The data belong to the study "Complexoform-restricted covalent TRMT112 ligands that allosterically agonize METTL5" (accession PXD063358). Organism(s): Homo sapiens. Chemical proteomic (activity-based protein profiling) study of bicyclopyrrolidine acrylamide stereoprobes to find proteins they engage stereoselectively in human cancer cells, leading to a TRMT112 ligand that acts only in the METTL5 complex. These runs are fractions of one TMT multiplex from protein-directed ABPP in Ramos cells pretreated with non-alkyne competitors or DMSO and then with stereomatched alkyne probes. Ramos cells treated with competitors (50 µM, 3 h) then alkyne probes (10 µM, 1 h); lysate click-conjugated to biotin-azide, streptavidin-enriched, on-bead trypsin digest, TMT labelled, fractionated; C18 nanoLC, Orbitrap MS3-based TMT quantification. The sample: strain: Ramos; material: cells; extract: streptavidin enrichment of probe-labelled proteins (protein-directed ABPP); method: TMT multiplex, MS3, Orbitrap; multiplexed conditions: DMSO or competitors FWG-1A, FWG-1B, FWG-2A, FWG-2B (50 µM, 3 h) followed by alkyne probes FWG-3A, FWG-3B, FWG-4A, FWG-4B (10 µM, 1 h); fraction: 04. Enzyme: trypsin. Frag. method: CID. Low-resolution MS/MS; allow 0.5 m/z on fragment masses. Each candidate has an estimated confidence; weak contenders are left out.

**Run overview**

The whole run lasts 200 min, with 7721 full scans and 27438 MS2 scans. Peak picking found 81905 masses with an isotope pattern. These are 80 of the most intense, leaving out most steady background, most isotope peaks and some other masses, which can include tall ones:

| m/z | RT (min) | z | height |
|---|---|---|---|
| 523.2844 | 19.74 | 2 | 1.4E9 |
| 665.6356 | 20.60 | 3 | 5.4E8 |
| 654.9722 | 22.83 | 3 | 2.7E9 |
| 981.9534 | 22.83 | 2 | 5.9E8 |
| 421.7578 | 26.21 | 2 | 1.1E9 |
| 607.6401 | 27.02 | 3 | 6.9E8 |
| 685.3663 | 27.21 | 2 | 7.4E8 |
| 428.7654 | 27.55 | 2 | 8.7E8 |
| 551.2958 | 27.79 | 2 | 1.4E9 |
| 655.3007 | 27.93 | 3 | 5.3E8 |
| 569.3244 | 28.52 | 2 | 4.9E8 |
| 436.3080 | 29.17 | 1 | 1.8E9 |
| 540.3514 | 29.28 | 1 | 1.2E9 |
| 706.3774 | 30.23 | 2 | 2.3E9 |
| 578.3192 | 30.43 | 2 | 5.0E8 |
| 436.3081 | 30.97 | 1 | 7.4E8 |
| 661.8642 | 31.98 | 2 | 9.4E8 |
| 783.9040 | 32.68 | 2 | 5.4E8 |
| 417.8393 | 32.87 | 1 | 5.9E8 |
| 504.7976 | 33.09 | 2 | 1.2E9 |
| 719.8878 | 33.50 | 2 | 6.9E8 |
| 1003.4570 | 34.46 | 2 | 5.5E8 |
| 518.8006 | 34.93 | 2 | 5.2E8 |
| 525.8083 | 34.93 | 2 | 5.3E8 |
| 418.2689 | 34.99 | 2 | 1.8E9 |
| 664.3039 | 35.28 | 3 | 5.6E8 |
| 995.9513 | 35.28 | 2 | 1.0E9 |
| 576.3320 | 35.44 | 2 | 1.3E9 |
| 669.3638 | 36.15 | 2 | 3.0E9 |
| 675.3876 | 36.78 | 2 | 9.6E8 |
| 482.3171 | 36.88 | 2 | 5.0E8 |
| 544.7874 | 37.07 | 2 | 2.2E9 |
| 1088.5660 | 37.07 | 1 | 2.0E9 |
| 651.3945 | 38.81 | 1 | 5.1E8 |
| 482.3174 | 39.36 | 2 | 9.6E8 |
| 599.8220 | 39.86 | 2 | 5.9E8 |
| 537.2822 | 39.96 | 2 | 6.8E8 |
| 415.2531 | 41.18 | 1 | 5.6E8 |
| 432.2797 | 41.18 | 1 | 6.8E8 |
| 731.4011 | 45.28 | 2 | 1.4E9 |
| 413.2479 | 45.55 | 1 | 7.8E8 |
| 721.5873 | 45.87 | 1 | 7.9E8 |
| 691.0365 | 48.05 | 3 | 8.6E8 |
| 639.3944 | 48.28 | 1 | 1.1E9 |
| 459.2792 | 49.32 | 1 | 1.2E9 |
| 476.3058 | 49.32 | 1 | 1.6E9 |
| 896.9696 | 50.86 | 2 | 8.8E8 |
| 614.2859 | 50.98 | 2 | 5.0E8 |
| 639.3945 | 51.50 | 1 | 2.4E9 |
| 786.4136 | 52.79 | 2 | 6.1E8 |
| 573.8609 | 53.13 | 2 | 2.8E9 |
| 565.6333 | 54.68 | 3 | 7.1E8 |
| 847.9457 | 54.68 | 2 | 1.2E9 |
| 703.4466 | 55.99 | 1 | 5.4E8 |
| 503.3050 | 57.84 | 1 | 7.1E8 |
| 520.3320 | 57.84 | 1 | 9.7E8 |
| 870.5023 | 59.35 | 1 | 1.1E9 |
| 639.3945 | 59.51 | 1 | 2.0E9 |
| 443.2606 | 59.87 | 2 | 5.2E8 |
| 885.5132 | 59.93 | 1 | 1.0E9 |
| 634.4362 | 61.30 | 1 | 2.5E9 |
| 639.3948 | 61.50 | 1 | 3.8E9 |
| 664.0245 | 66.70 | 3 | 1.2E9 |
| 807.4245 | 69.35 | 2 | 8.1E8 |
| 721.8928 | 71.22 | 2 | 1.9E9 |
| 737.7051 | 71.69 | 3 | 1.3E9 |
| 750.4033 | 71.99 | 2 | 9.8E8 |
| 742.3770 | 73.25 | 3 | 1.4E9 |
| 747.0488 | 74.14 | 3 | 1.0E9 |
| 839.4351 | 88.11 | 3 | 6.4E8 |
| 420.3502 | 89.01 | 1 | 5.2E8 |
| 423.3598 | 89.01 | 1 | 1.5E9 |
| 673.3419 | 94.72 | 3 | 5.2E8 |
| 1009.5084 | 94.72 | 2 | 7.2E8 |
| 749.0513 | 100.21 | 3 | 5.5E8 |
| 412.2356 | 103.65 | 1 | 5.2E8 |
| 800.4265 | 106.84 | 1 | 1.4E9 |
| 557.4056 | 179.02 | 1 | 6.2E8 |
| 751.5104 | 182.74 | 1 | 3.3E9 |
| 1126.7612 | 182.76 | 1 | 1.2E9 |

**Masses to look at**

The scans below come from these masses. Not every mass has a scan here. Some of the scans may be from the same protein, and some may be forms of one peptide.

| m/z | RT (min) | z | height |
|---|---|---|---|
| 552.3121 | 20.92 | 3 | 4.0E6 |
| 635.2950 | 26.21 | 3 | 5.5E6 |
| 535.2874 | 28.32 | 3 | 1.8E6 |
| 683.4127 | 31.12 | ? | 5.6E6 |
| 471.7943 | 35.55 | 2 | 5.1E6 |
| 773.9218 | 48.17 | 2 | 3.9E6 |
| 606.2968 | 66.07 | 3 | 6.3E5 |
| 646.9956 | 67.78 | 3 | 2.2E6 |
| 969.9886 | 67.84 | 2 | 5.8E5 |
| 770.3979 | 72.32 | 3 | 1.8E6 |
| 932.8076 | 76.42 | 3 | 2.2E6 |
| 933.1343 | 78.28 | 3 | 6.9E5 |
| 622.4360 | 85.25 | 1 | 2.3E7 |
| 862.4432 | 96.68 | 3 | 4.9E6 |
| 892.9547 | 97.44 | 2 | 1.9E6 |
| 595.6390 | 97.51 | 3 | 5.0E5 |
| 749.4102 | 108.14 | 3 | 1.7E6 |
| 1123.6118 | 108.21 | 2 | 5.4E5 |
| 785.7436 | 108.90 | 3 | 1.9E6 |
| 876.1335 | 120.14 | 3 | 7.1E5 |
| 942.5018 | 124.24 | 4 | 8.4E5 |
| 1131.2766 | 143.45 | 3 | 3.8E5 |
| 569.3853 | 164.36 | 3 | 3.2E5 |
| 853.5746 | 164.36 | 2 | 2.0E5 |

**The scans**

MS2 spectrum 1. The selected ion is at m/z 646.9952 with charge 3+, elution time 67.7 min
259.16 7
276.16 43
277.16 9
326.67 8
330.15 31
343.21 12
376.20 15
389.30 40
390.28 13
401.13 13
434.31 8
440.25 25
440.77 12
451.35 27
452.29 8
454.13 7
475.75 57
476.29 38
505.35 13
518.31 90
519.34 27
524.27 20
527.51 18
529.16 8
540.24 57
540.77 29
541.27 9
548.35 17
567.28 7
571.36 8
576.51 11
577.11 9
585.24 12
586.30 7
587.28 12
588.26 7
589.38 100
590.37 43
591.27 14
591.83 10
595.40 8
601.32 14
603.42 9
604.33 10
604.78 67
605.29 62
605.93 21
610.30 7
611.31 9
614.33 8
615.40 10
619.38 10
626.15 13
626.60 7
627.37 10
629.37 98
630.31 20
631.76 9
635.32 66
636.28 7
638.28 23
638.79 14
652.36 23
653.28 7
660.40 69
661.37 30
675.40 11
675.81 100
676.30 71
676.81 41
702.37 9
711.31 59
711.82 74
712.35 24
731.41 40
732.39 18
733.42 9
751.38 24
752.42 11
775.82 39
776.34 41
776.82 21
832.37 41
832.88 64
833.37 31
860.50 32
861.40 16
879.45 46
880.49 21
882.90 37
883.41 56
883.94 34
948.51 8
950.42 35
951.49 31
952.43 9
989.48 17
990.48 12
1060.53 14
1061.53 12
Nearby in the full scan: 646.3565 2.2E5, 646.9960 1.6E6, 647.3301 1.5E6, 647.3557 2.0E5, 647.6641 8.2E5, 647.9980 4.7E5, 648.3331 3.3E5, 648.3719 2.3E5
Peak identities: y5 = 589.38, b10 2+ = 675.81, y4 = 518.31, b11 2+ = 711.82, y6 = 660.40, b8 2+ = 604.78, b13 2+ = 832.88, b7 2+ = 540.24, b14 2+ = 883.41, b5 = 879.45, y2 = 276.16, y5 isotope = 590.37, b12 2+ = 776.34, y7 = 731.41, y3 = 389.30, b6 = 950.42, y8 = 860.50, y6 isotope = 661.37, y4 isotope = 519.34, b4 = 751.38, b3 = 652.36, b5 isotope = 880.49, y7 isotope = 732.39, y9 = 989.48, y8 isotope = 861.40, y10 = 1060.53, y3 isotope = 390.28, b2 = 505.35, y9 isotope = 990.48, y10 isotope = 1061.53, b4 isotope = 752.42, y5-H2O = 571.36, b1 = 434.31, b3 isotope = 653.28, y2-NH3 = 259.16
Top hit: (tmtpro)-EAM(ox)VQAEEAAAEITR
Probability correct: 0.99
Could also be: none found
Protein: Nucleolar protein 56 (NOP56, O00567)

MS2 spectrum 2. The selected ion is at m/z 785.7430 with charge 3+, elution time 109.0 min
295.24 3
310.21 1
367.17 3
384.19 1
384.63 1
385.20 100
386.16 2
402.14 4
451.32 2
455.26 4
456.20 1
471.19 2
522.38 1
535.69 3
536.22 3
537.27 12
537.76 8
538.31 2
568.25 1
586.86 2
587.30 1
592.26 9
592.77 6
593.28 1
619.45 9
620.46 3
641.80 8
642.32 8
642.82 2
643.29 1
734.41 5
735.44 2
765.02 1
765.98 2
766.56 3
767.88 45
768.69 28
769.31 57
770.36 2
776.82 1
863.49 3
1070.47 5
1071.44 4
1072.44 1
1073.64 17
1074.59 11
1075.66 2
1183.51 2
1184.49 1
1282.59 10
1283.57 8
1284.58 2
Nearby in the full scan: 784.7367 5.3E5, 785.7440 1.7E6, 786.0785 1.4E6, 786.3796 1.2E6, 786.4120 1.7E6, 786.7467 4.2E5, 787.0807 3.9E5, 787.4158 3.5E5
Peak identities: y7 = 1073.64, y7 2+ = 537.27, y7 isotope = 1074.59, b9 = 1282.59, y3 = 619.45, b8 2+ = 592.26, b9 2+ = 641.80, b9 isotope = 1283.57, b7 = 1070.47, y4 = 734.41, b7 isotope = 1071.44, y3 isotope = 620.46, y5 = 863.49, b8 = 1183.51, y1 = 451.32, y4 isotope = 735.44, b8 isotope = 1184.49, y2 = 522.38
Top hit: (tmtpro)-SDDDGFEIVPIEDPAK(tmtpro)
Probability correct: 0.90
Could also be: none found
Protein: pre-rRNA 2'-O-ribose RNA methyltransferase FTSJ3 (FTSJ3, Q8IY81)

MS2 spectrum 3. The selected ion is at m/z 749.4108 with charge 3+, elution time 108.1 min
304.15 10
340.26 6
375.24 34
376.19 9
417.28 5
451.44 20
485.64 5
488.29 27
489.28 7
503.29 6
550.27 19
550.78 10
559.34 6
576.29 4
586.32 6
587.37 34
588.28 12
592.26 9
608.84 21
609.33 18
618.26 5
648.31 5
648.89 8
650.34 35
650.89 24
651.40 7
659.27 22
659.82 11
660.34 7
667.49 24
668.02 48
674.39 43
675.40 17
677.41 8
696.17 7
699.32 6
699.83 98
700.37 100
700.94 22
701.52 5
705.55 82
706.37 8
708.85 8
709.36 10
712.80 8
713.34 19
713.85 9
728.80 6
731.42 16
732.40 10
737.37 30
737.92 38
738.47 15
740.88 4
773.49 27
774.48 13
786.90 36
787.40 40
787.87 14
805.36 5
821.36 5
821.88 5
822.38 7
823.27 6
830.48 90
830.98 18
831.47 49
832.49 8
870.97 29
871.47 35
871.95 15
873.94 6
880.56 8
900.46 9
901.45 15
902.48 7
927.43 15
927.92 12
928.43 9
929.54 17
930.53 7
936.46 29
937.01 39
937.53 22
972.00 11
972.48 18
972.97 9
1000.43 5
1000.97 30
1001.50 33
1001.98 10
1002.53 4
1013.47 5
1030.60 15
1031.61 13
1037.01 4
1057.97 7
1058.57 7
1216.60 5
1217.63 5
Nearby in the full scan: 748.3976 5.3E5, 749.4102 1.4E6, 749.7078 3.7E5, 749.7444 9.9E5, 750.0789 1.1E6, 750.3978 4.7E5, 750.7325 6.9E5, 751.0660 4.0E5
Peak identities: b11-H2O 2+ = 699.83, y8 = 830.48, y6 = 674.39, b13 2+ = 787.40, b16 2+ = 937.01, b10-H2O 2+ = 650.34, y3 = 375.24, y5 = 587.37, b12 2+ = 737.37, b15-H2O 2+ = 870.97, y4 = 488.29, y7 = 773.49, b10 2+ = 659.27, b9 2+ = 608.84, y6 isotope = 675.40, y9 = 929.54, y10 = 1030.60, b6 = 901.45, y5 isotope = 588.28, b17 2+ = 972.00, b11 2+ = 709.36, y2 = 304.15, y17 2+ = 900.46, a4 = 677.41, y9 isotope = 930.53, y4 isotope = 489.28, b6 isotope = 902.48, b9 = 1216.60, b3 = 576.29
Top hit: (tmtpro)-AAEEPVSEVTVGVSVLAER
Probability correct: 0.99
Could also be: none found
Protein: Protein kinase C delta type (PRKCD, Q05655)

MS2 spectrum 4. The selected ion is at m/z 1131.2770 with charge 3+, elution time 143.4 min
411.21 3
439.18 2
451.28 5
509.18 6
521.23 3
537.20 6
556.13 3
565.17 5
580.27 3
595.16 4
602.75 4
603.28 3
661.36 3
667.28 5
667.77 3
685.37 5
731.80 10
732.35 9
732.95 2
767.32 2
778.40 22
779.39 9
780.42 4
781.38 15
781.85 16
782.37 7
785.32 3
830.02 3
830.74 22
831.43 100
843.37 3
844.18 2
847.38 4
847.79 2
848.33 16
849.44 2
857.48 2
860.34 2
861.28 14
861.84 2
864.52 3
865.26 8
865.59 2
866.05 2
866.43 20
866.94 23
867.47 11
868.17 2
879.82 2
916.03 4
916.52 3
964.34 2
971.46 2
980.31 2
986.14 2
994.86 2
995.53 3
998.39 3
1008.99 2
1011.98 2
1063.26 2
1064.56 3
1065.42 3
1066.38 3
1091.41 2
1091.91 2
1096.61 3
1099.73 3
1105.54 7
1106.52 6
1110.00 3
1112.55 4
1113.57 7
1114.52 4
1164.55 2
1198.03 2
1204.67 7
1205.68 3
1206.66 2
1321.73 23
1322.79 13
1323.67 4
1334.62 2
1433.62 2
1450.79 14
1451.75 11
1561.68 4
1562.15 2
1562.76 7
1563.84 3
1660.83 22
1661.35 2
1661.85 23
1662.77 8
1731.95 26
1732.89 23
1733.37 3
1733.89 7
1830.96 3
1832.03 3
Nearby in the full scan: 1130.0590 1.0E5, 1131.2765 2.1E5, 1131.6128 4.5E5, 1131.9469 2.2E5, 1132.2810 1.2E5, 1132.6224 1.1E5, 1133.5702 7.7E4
Peak identities: b13 2+ = 831.43, y13 = 1731.95, y13 isotope = 1732.89, y9 = 1321.73, y13 2+ = 866.94, b5 = 778.40, b13 = 1660.83, b12 2+ = 781.38, y10 = 1450.79, y9 isotope = 1322.79, y10 isotope = 1451.75, b11 2+ = 731.80, b5 isotope = 779.39, b8 = 1105.54, b9 = 1204.67, b8 isotope = 1106.52, y1 = 451.28, b12 = 1561.68, y14 2+ = 916.03, b9 isotope = 1205.68, y14 = 1830.96, y14 isotope = 1832.03, y2 = 580.27, y9 2+ = 661.36
Top hit: (tmtpro)-AATTEPTEVEEVVPALEPTETLLSEK(tmtpro)
Probability correct: 0.99
Could also be: none found
Protein: Bcl-2-like protein 13 (BCL2L13, Q9BXK5)

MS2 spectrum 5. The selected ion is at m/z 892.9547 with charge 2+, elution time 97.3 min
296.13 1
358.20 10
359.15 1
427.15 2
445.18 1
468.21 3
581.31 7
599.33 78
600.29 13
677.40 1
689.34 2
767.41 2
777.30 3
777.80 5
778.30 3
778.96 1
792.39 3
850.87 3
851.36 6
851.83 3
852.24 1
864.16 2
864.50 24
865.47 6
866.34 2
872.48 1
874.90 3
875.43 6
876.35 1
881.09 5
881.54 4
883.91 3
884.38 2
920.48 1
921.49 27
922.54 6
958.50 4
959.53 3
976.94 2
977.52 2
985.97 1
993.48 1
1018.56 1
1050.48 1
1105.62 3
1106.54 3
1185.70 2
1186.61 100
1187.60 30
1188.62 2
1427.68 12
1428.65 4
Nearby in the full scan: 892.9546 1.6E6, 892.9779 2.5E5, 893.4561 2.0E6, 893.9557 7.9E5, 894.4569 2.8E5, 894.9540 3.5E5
Peak identities: b8 = 1186.61, y6 = 599.33, b8 isotope = 1187.60, b5 = 921.49, y9 = 864.50, y6 isotope = 600.29, b11 = 1427.68, y3 = 358.20, y6-H2O = 581.31, y9 isotope = 865.47, b5 isotope = 922.54, b11 isotope = 1428.65, prec-H2O 2+ = 883.91, b4 = 792.39, b6 = 1018.56, y3 isotope = 359.15, b3 = 677.40
Top hit: (tmtpro)-QLMDEPPAPGSPEL
Probability correct: 0.99
Could also be: none found
Protein: Valine--tRNA ligase, mitochondrial (VARS2, Q5ST30)

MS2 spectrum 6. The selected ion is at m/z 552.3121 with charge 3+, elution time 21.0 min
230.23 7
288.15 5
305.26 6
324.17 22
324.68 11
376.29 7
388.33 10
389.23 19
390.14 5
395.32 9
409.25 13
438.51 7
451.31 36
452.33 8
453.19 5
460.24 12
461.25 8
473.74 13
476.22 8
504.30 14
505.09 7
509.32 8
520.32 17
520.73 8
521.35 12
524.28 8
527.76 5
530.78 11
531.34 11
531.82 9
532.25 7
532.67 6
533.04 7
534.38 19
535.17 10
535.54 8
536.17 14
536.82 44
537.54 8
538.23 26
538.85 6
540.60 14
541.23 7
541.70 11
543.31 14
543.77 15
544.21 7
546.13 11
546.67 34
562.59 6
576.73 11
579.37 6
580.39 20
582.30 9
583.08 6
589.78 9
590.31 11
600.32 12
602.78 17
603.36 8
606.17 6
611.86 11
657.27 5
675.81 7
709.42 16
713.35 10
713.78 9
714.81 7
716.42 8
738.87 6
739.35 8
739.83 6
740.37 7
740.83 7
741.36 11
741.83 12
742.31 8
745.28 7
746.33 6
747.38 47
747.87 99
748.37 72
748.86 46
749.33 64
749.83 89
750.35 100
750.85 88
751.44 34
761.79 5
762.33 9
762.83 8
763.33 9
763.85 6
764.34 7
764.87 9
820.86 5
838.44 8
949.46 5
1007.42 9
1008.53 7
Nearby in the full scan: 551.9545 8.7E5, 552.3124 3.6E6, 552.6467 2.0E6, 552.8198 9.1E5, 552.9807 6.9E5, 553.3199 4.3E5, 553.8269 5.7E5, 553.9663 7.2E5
Peak identities: y1 = 451.31, prec-H2O 3+ = 546.67, b6 2+ = 538.23, y2 = 580.39, b7 2+ = 602.78, y3 = 709.42, b5 2+ = 473.74, b4 2+ = 409.25, y1 isotope = 452.33, y4 = 838.44, y6 2+ = 541.23
Top hit: (tmtpro)-RINEEEEK(tmtpro)
Probability correct: 0.90
Could also be: none found
Protein: Protein SREK1IP1 (SREK1IP1, Q8N9Q2)

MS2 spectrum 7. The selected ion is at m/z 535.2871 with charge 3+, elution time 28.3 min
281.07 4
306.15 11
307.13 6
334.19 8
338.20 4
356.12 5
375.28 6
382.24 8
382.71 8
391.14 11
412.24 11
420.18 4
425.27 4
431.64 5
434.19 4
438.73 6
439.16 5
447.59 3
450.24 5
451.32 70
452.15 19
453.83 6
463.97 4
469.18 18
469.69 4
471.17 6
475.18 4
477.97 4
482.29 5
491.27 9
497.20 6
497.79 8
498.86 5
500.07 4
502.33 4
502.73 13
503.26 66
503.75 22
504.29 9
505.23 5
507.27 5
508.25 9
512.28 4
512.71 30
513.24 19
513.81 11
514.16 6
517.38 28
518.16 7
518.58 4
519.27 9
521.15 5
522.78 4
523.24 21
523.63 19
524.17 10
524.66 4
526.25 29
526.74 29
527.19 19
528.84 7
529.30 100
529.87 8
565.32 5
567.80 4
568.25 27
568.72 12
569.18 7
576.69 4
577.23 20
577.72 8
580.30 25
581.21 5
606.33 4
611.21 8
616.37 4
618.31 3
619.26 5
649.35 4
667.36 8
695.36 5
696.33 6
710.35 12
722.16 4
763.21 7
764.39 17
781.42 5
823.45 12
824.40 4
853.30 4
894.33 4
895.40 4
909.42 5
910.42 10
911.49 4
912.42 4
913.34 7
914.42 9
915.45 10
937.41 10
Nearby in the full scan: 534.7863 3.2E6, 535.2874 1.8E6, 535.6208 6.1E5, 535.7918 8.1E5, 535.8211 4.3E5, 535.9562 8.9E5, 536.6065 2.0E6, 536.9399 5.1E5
Peak identities: prec-H2O 3+ = 529.30, y1 = 451.32, y6-H2O 2+ = 503.26, y2 = 580.30, b7 2+ or y7 2+ = 577.23, b6 2+ = 513.24, y1 isotope = 452.15, b5 2+ = 469.18, y4-NH3 = 764.39, b3 = 710.35, b4 = 823.45, y4 2+ = 391.14, b4 2+ = 412.24, b5 = 937.41, y3 = 667.36, y3 2+ = 334.19, y4 = 781.42, b4 isotope = 824.40, y3-H2O = 649.35
Top hit: (tmtpro)-M(ox)EELNSEK(tmtpro)
Probability correct: 0.99
Could also be: none found
Protein: Glycogen debranching enzyme (AGL, P35573)

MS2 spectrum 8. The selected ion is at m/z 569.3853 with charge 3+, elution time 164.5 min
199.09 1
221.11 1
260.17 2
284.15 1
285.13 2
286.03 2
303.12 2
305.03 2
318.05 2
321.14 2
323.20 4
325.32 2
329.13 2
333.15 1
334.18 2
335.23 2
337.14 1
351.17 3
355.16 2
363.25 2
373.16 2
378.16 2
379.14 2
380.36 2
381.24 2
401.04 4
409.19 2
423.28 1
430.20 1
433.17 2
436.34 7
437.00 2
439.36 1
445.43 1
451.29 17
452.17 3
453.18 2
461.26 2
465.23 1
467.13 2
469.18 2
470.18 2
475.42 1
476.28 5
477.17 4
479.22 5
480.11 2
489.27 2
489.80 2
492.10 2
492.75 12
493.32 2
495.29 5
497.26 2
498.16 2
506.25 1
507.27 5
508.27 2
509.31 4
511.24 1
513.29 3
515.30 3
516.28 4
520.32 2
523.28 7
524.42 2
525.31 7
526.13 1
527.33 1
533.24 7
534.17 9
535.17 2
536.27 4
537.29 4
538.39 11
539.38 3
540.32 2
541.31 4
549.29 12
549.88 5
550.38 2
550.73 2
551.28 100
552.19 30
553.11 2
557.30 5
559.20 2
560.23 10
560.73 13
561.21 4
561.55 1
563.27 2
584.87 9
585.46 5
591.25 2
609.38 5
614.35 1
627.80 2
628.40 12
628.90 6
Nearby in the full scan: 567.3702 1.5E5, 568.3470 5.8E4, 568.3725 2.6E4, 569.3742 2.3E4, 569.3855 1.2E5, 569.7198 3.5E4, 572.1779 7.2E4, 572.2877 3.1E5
Peak identities: y1 = 451.29, b7 2+ = 492.75, b8 2+ = 549.29, b10 2+ = 628.40, y2 = 538.39, b9 2+ = 584.87, y3 = 609.38, y2 isotope = 539.38, y1 isotope = 452.17
Top hit: (tmtpro)-IVLGAILLASK(tmtpro)
Probability correct: 0.90
Could also be: none found
Protein: Cyclin-Y (CCNY, Q8ND76) (or a close relative)

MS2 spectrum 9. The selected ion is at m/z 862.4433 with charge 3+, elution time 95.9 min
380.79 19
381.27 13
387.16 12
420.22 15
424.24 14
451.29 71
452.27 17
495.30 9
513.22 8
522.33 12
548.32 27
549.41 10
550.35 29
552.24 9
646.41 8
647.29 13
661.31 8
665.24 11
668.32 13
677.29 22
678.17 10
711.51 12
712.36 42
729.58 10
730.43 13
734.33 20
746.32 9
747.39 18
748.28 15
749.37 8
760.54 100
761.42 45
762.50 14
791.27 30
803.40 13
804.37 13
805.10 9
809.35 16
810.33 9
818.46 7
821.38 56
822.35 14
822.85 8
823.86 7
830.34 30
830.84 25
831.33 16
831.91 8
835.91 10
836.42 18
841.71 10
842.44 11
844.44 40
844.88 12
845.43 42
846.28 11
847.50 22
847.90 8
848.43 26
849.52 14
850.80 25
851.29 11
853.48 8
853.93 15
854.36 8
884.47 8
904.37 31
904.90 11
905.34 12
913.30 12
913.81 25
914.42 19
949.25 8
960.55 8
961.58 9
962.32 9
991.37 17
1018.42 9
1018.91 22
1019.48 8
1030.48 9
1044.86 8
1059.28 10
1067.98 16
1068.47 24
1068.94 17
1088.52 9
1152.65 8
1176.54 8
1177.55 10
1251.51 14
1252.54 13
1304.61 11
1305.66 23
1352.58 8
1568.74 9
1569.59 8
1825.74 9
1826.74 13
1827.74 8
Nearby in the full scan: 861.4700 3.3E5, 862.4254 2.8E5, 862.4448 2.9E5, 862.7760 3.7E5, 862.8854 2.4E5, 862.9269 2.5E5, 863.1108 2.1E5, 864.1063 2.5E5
Peak identities: y4 = 760.54, y1 = 451.29, y4 isotope = 761.42, b18-H2O 2+ = 904.37, y2 = 550.35, y5 = 847.50, y4 2+ = 380.79, y1 isotope = 452.27, b21 2+ = 1067.98, b12 = 1251.51, b12 isotope = 1252.54, b6 = 647.29, b18 isotope = 1826.74, b4 = 387.16, b18 2+ = 913.30, b18 = 1825.74, b20 2+ = 1018.42, y3-NH3 = 646.41, b13 = 1352.58, y6 = 960.55, y13 2+ = 818.46
Top hit: TDAVLM(ox)TSDDSVTGSELSPLVK(tmtpro)
Probability correct: 0.99
Could also be: none found
Protein: Histone-lysine N-methyltransferase SETD2 (SETD2, Q9BYW2)

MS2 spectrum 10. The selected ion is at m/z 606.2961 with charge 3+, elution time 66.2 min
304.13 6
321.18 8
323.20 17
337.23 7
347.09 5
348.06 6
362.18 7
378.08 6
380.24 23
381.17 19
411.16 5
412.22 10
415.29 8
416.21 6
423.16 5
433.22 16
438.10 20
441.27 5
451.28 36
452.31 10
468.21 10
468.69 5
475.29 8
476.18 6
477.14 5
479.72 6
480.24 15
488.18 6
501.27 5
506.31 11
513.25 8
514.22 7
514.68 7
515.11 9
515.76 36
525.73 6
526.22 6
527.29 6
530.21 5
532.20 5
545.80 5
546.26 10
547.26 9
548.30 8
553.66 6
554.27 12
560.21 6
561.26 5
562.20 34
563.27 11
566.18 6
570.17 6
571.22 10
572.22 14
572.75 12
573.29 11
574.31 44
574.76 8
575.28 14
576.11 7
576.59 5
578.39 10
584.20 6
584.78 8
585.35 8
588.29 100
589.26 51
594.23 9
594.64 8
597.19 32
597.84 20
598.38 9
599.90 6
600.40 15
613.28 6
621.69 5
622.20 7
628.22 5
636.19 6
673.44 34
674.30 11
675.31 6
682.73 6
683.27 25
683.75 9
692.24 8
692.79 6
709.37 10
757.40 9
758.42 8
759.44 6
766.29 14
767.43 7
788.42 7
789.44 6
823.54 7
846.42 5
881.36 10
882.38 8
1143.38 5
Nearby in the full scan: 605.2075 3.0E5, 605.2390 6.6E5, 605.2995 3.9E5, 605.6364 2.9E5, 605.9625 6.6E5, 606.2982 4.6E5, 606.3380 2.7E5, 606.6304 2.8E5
Peak identities: b3 = 574.31, y4 = 562.20, b4 = 673.44, b10-H2O 2+ = 683.27, y3 = 433.22, y6 = 766.29, y9 2+ = 572.22, b8 2+ = 554.27, y4 isotope = 563.27, b4 isotope = 674.30, b6 2+ = 468.21, y5 = 709.37, y7 = 881.36, y8 2+ = 515.11, b2 = 475.29, b5 = 788.42, y6 isotope = 767.43, b1 = 362.18, b7 2+ = 525.73, y2 = 304.13, y10 2+ = 621.69, y7 2+ = 441.27, y9 = 1143.38
Top hit: (tmtpro)-GLVVDM(ox)DGFEEER via the M+1 peak
Probability correct: 0.99
Could also be: none found
Protein: Alanine--tRNA ligase, cytoplasmic (AARS1, P49588)

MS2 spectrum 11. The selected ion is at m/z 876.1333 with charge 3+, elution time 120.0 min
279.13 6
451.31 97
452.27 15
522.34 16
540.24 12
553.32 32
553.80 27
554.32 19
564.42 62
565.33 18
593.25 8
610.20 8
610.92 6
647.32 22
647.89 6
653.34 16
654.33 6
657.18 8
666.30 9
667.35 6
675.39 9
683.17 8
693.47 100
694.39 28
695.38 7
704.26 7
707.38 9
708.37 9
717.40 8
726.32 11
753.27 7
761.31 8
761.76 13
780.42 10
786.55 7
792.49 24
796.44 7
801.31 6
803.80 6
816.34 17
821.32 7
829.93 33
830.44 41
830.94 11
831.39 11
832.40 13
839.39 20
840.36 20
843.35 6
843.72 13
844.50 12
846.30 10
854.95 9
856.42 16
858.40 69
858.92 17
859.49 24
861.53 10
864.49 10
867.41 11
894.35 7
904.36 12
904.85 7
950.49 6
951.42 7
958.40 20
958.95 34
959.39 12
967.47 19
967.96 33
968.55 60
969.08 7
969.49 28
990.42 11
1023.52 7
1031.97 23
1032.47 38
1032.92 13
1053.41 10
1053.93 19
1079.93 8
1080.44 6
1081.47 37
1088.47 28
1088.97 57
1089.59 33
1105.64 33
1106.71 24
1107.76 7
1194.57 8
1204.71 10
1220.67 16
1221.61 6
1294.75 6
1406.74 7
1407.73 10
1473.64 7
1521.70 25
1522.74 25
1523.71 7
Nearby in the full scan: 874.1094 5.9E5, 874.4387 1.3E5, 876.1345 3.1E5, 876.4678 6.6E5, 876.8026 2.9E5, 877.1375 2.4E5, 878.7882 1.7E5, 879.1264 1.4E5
Peak identities: y3 = 693.47, y1 = 451.31, y2 = 564.42, b8 = 968.55, b19 2+ = 1088.97, y12 2+ = 830.44, b18 2+ = 1032.47, y16 2+ = 1081.47, b17-H2O 2+ or b17-NH3 2+ = 958.95, b17 2+ = 967.96, y7 = 1105.64, y7 2+ = 553.32, y3 isotope = 694.39, b13 = 1521.70, b13 isotope = 1522.74, y7 isotope = 1106.71, y4 = 792.49, b11 2+ = 647.32, b7 = 839.39, y2 isotope = 565.33, y8 = 1220.67, y1 isotope = 452.27, b6 = 726.32, y5-H2O = 861.53, y18-H2O 2+ = 1204.71, y3-H2O = 675.39, b13 2+ = 761.31, y10 2+ = 717.40, b10 = 1194.57, b8-NH3 = 951.42, y13 2+ = 894.35, b12 = 1406.74, b8-H2O = 950.49, y8 2+ = 610.92, y8 isotope = 1221.61
Top hit: EAHQLFLEPEVLDPESVELK(tmtpro)
Probability correct: 0.99
Could also be: none found
Protein: Flap endonuclease 1 (FEN1, P39748)

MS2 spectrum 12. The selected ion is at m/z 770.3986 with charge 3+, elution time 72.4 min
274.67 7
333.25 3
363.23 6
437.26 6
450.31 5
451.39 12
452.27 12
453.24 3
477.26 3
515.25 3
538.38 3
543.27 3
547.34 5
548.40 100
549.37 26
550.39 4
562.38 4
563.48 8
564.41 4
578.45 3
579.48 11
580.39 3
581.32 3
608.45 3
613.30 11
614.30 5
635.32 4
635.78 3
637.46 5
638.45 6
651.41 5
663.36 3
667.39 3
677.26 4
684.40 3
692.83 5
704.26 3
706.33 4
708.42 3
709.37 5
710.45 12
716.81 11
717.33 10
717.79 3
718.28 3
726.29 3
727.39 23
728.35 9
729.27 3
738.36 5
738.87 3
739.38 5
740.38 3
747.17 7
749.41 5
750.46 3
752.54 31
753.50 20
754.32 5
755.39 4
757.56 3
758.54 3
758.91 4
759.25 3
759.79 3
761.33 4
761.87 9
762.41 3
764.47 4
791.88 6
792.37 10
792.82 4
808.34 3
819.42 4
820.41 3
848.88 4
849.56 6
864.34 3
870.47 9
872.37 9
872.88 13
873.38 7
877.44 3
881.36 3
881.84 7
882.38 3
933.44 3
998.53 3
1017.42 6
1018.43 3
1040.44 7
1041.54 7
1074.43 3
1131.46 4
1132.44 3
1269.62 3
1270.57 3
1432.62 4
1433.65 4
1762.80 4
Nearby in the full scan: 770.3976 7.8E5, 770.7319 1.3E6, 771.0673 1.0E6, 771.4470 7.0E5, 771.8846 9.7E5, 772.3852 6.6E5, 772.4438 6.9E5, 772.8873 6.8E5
Peak identities: y2 = 548.40, y2 isotope = 549.37, b7 = 727.39, y1 = 451.39, b7-NH3 = 710.45, b13 2+ = 716.81, b6 = 613.30, y11 2+ = 792.37, b7 isotope = 728.35, b16-H2O 2+ = 872.37, b10 = 1040.44, b6 isotope = 614.30, b7-H2O = 709.37, b13 = 1432.62, b13 isotope = 1433.65, y5 = 877.44
Top hit: IEVGDVNPSETQYISEPK(tmtpro)
Probability correct: 0.99
Could also be: none found
Protein: Ubiquitin carboxyl-terminal hydrolase 48 (USP48, Q86UV5)

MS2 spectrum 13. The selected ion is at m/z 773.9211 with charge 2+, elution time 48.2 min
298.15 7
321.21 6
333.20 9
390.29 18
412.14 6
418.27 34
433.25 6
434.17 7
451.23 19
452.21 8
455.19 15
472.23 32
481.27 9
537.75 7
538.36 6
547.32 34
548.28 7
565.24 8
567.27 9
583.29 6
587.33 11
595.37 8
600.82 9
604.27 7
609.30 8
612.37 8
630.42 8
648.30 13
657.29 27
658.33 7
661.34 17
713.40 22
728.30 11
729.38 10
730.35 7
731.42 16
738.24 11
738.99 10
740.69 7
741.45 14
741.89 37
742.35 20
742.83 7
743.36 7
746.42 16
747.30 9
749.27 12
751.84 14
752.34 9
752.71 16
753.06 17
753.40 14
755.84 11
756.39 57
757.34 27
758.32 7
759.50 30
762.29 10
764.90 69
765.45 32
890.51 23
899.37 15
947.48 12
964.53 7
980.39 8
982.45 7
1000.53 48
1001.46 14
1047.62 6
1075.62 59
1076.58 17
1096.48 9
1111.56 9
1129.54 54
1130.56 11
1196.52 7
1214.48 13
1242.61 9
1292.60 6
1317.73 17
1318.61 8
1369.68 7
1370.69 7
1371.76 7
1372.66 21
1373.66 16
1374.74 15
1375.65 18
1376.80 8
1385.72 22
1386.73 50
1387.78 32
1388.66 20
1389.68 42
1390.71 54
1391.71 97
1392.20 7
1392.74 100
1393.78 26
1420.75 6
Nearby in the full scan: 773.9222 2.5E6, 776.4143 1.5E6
Peak identities: prec-H2O 2+ = 764.90, b7 = 1075.62, y10 = 1129.54, y9 = 1000.53, b2 = 547.32, b1 = 418.27, y4 = 472.23, b4-H2O = 759.50, y6 = 657.29, b5 = 890.51, b10 = 1372.66, a1 = 390.29, b7 isotope = 1076.58, b10 isotope = 1373.66, y8 = 899.37, y4-NH3 = 455.19, y9 isotope = 1001.46, y7-NH3 = 753.40, b3 = 648.30, b6 = 947.48, y10 isotope = 1130.56, y10-H2O = 1111.56, b3-H2O = 630.42, y10 2+ = 565.24, y6 isotope = 658.33, y9-H2O = 982.45, b2 isotope = 548.28, a7 = 1047.62, y5-NH3 = 583.29
Top hit: (tmtpro)-LETELGQPAER
Probability correct: 0.99
Could also be: none found
Protein: Myotubularin-related protein 5 (SBF1, O95248)

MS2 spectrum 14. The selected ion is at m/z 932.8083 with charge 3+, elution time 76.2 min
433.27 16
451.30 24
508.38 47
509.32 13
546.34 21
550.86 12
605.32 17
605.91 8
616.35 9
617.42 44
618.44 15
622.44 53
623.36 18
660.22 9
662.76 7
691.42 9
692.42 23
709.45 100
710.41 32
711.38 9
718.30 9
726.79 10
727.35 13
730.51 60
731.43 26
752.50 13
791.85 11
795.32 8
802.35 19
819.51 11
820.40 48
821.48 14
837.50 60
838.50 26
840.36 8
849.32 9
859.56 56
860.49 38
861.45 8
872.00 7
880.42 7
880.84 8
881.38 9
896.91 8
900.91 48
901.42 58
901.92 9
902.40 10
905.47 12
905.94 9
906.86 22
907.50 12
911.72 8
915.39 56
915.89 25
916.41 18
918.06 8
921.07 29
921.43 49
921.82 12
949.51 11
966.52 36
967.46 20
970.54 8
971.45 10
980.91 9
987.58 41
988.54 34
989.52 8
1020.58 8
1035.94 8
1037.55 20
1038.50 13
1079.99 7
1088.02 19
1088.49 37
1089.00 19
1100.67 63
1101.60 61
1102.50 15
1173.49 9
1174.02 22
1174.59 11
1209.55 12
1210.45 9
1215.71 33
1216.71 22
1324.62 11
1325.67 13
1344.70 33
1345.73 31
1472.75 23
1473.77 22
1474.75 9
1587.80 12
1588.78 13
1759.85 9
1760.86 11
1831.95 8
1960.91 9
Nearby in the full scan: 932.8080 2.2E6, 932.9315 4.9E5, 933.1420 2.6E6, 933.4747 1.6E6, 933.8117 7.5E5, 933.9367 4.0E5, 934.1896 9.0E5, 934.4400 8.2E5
Peak identities: y4 = 709.45, b7 = 1100.67, b4 = 730.51, y5 = 837.50, b5 = 859.56, y3 = 622.44, y2 = 508.38, b3 = 617.42, b6 = 987.58, b5 isotope = 860.49, b17 2+ = 1088.49, y6 = 966.52, b9 = 1344.70, b8 = 1215.71, y4 isotope = 710.41, b9 isotope = 1345.73, y5 isotope = 838.50, b4 isotope = 731.43, b14 2+ = 915.89, y1 = 451.30, b10 = 1472.75, y4-NH3 = 692.42, b8 isotope = 1216.71, b10 isotope = 1473.77, b2 = 546.34, y7 = 1037.55, y6 isotope = 967.46, y3 isotope = 623.36, y9 2+ or y3-NH3 = 605.32, b1 = 433.27, b3 isotope = 618.44, y7 isotope = 1038.50, y2 isotope = 509.32, b11 isotope = 1588.78, b11 = 1587.80, y14 2+ = 905.47, y9 = 1209.55, b13 isotope = 1760.86, y10 = 1324.62, y5-H2O = 819.51, y6-NH3 = 949.51, y12 2+ = 791.85, y11 2+ = 726.79, b15-H2O 2+ = 971.45, y9 isotope = 1210.45, b19 2+ or y19-H2O 2+ = 1173.49, y13 2+ = 849.32, y4-H2O = 691.42, b13 = 1759.85, b6-NH3 = 970.54, b13 2+ = 880.84, y7-NH3 = 1020.58, y10 2+ = 662.76
Top hit: (tmtpro)-QLALEQLDEQDGDAEQSNGK(tmtpro)
Probability correct: 0.99
Could also be: none found
Protein: Ubiquitin carboxyl-terminal hydrolase 48 (USP48, Q86UV5)

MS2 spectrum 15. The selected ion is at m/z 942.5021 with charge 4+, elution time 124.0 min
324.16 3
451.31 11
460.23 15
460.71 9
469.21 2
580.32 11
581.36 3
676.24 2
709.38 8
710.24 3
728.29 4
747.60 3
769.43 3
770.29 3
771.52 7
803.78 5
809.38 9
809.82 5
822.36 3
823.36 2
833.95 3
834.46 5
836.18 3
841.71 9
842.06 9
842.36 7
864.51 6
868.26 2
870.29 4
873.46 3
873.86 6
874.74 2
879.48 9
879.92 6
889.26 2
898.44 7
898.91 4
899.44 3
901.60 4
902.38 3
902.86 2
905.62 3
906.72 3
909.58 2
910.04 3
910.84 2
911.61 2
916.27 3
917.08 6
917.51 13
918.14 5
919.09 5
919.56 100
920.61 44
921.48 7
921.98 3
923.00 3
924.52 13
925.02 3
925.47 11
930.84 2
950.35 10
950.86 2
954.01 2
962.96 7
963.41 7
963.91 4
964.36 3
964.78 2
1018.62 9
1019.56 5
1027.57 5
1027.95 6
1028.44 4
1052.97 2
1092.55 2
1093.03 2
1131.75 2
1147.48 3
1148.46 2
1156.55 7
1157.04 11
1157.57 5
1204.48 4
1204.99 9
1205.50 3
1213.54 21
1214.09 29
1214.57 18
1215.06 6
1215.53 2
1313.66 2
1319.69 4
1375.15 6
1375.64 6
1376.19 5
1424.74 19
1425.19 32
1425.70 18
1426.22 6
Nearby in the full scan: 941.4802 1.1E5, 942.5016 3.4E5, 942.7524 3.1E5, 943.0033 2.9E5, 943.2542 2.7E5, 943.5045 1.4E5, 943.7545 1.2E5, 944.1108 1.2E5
Peak identities: y5 = 919.56, y5 isotope = 920.61, b19 2+ = 1425.19, b15 2+ = 1213.54, y5 2+ = 460.23, y2 = 580.32, y1 = 451.31, b14 2+ = 1157.04, y6 = 1018.62, b15-H2O 2+ or b15-NH3 2+ = 1204.99, y3 = 709.38, b18 2+ = 1375.15, y6 isotope = 1019.56, b12 2+ = 1027.57, y3 isotope = 710.24, b4 = 747.60, y2 isotope = 581.36, y13 2+ = 921.98, y7 = 1131.75
Top hit: (tmtpro)-LTEVQDDK(tmtpro)EEEEEENPLLVPLEEK(tmtpro)
Probability correct: 0.99
Could also be: none found
Protein: pre-rRNA 2'-O-ribose RNA methyltransferase FTSJ3 (FTSJ3, Q8IY81)

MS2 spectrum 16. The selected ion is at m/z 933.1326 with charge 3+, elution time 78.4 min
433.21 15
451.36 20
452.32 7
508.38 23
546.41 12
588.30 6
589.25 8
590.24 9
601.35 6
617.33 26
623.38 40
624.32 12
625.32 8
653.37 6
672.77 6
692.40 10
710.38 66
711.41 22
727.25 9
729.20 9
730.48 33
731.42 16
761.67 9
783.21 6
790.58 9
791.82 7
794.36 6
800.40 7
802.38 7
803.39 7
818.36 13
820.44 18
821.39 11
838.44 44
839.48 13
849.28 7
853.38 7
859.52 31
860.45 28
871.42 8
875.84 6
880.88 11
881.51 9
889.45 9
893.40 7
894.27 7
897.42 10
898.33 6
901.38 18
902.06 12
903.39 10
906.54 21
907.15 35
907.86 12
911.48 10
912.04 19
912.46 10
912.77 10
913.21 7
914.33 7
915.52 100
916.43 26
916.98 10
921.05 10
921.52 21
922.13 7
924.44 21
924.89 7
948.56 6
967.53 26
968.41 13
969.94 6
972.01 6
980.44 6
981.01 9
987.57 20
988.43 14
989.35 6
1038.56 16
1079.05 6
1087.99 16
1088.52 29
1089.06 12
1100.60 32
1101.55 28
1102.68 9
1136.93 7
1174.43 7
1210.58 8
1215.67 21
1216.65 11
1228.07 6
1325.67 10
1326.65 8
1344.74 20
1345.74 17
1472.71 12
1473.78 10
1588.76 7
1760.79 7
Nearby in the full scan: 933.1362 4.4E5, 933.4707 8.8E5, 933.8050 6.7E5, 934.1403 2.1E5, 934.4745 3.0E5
Compared with scan 14, this peptide measures about 0.97 Da heavier. Shared peaks include scan 14's b8, b9, b10, b17 2+, y1, y2, y11 2+ and y13 2+.
Peak identities: y4 = 710.38, y5 = 838.44, y3 = 623.38, b14-H2O 2+ = 907.15, b4 = 730.48, b7 = 1100.60, b5 = 859.52, b17 2+ = 1088.52, b7 isotope = 1101.55, y6 = 967.53, b3 = 617.33, y2 = 508.38, y4 isotope = 711.41, b8 = 1215.67, b9 = 1344.74, y1 = 451.36, b6 = 987.57, y5-H2O = 820.44, b9 isotope = 1345.74, b4 isotope = 731.42, y7 = 1038.56, b1 or y1-H2O = 433.21, b6 isotope = 988.43, y5 isotope = 839.48, y6 isotope = 968.41, b2 = 546.41, b10 = 1472.71, y3 isotope = 624.32, b8 isotope = 1216.65, y10 = 1325.67, y4-H2O = 692.40, b10 isotope = 1473.78, y11 2+ = 727.25, y10 isotope = 1326.65, y9 = 1210.58, b13-H2O 2+ = 871.42, y13 2+ = 849.28, y1 isotope = 452.32, b15 2+ = 980.44, b11 2+ = 794.36, b17-H2O 2+ = 1079.05, y15 2+ = 969.94
Top hit: (tmtpro)-QLALEQLDEQDGDAEQSN(deam)GK(tmtpro)
Probability correct: 0.99
Could also be: none found
Protein: Ubiquitin carboxyl-terminal hydrolase 48 (USP48, Q86UV5)

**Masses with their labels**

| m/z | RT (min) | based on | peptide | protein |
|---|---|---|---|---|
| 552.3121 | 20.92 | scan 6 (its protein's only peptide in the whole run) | (tmtpro)-RINEEEEK(tmtpro) | SREK1IP1 (rests on one peptide) |
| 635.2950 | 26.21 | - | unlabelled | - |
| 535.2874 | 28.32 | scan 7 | (tmtpro)-M(ox)EELNSEK(tmtpro) | AGL |
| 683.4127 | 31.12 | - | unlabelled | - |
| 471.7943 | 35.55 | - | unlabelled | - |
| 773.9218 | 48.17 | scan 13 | (tmtpro)-LETELGQPAER | SBF1 |
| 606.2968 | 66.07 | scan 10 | (tmtpro)-GLVVDM(ox)DGFEEER via the M+1 peak | AARS1 |
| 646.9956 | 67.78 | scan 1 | (tmtpro)-EAM(ox)VQAEEAAAEITR | NOP56 |
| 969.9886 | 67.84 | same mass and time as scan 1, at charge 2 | (tmtpro)-EAM(ox)VQAEEAAAEITR | NOP56 |
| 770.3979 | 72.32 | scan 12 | IEVGDVNPSETQYISEPK(tmtpro) | USP48 |
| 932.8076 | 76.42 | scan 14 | (tmtpro)-QLALEQLDEQDGDAEQSNGK(tmtpro) | USP48 |
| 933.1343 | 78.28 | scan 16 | (tmtpro)-QLALEQLDEQDGDAEQSN(deam)GK(tmtpro) | USP48 |
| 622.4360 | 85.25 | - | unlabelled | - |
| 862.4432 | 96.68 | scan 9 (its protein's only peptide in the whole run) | TDAVLM(ox)TSDDSVTGSELSPLVK(tmtpro) | SETD2 (rests on one peptide) |
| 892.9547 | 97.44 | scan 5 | (tmtpro)-QLMDEPPAPGSPEL | VARS2 |
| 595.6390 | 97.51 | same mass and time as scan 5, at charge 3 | (tmtpro)-QLMDEPPAPGSPEL | VARS2 |
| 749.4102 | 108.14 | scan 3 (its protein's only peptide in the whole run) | (tmtpro)-AAEEPVSEVTVGVSVLAER | PRKCD (rests on one peptide) |
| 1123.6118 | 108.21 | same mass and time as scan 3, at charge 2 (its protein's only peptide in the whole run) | (tmtpro)-AAEEPVSEVTVGVSVLAER | PRKCD (rests on one peptide) |
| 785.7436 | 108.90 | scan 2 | (tmtpro)-SDDDGFEIVPIEDPAK(tmtpro) | FTSJ3 |
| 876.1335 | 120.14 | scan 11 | EAHQLFLEPEVLDPESVELK(tmtpro) | FEN1 |
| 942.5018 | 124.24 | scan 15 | (tmtpro)-LTEVQDDK(tmtpro)EEEEEENPLLVPLEEK(tmtpro) | FTSJ3 |
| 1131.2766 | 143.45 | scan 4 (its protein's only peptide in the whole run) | (tmtpro)-AATTEPTEVEEVVPALEPTETLLSEK(tmtpro) | BCL2L13 (rests on one peptide) |
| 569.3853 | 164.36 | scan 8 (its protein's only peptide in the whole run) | (tmtpro)-IVLGAILLASK(tmtpro) | CCNY (or a close relative) (rests on one peptide) |
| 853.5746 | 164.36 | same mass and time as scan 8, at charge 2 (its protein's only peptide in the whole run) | (tmtpro)-IVLGAILLASK(tmtpro) | CCNY (or a close relative) (rests on one peptide) |

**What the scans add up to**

- Scans 2 and 15: 2 peptides of pre-rRNA 2'-O-ribose RNA methyltransferase FTSJ3 (FTSJ3, Q8IY81). These scans cover residues 495-518 and 644-659 of its 847 residues.
- Scans 12, 14 and 16: 2 peptides of Ubiquitin carboxyl-terminal hydrolase 48 (USP48, Q86UV5). These scans cover residues 604-623 and 822-839 of its 1035 residues.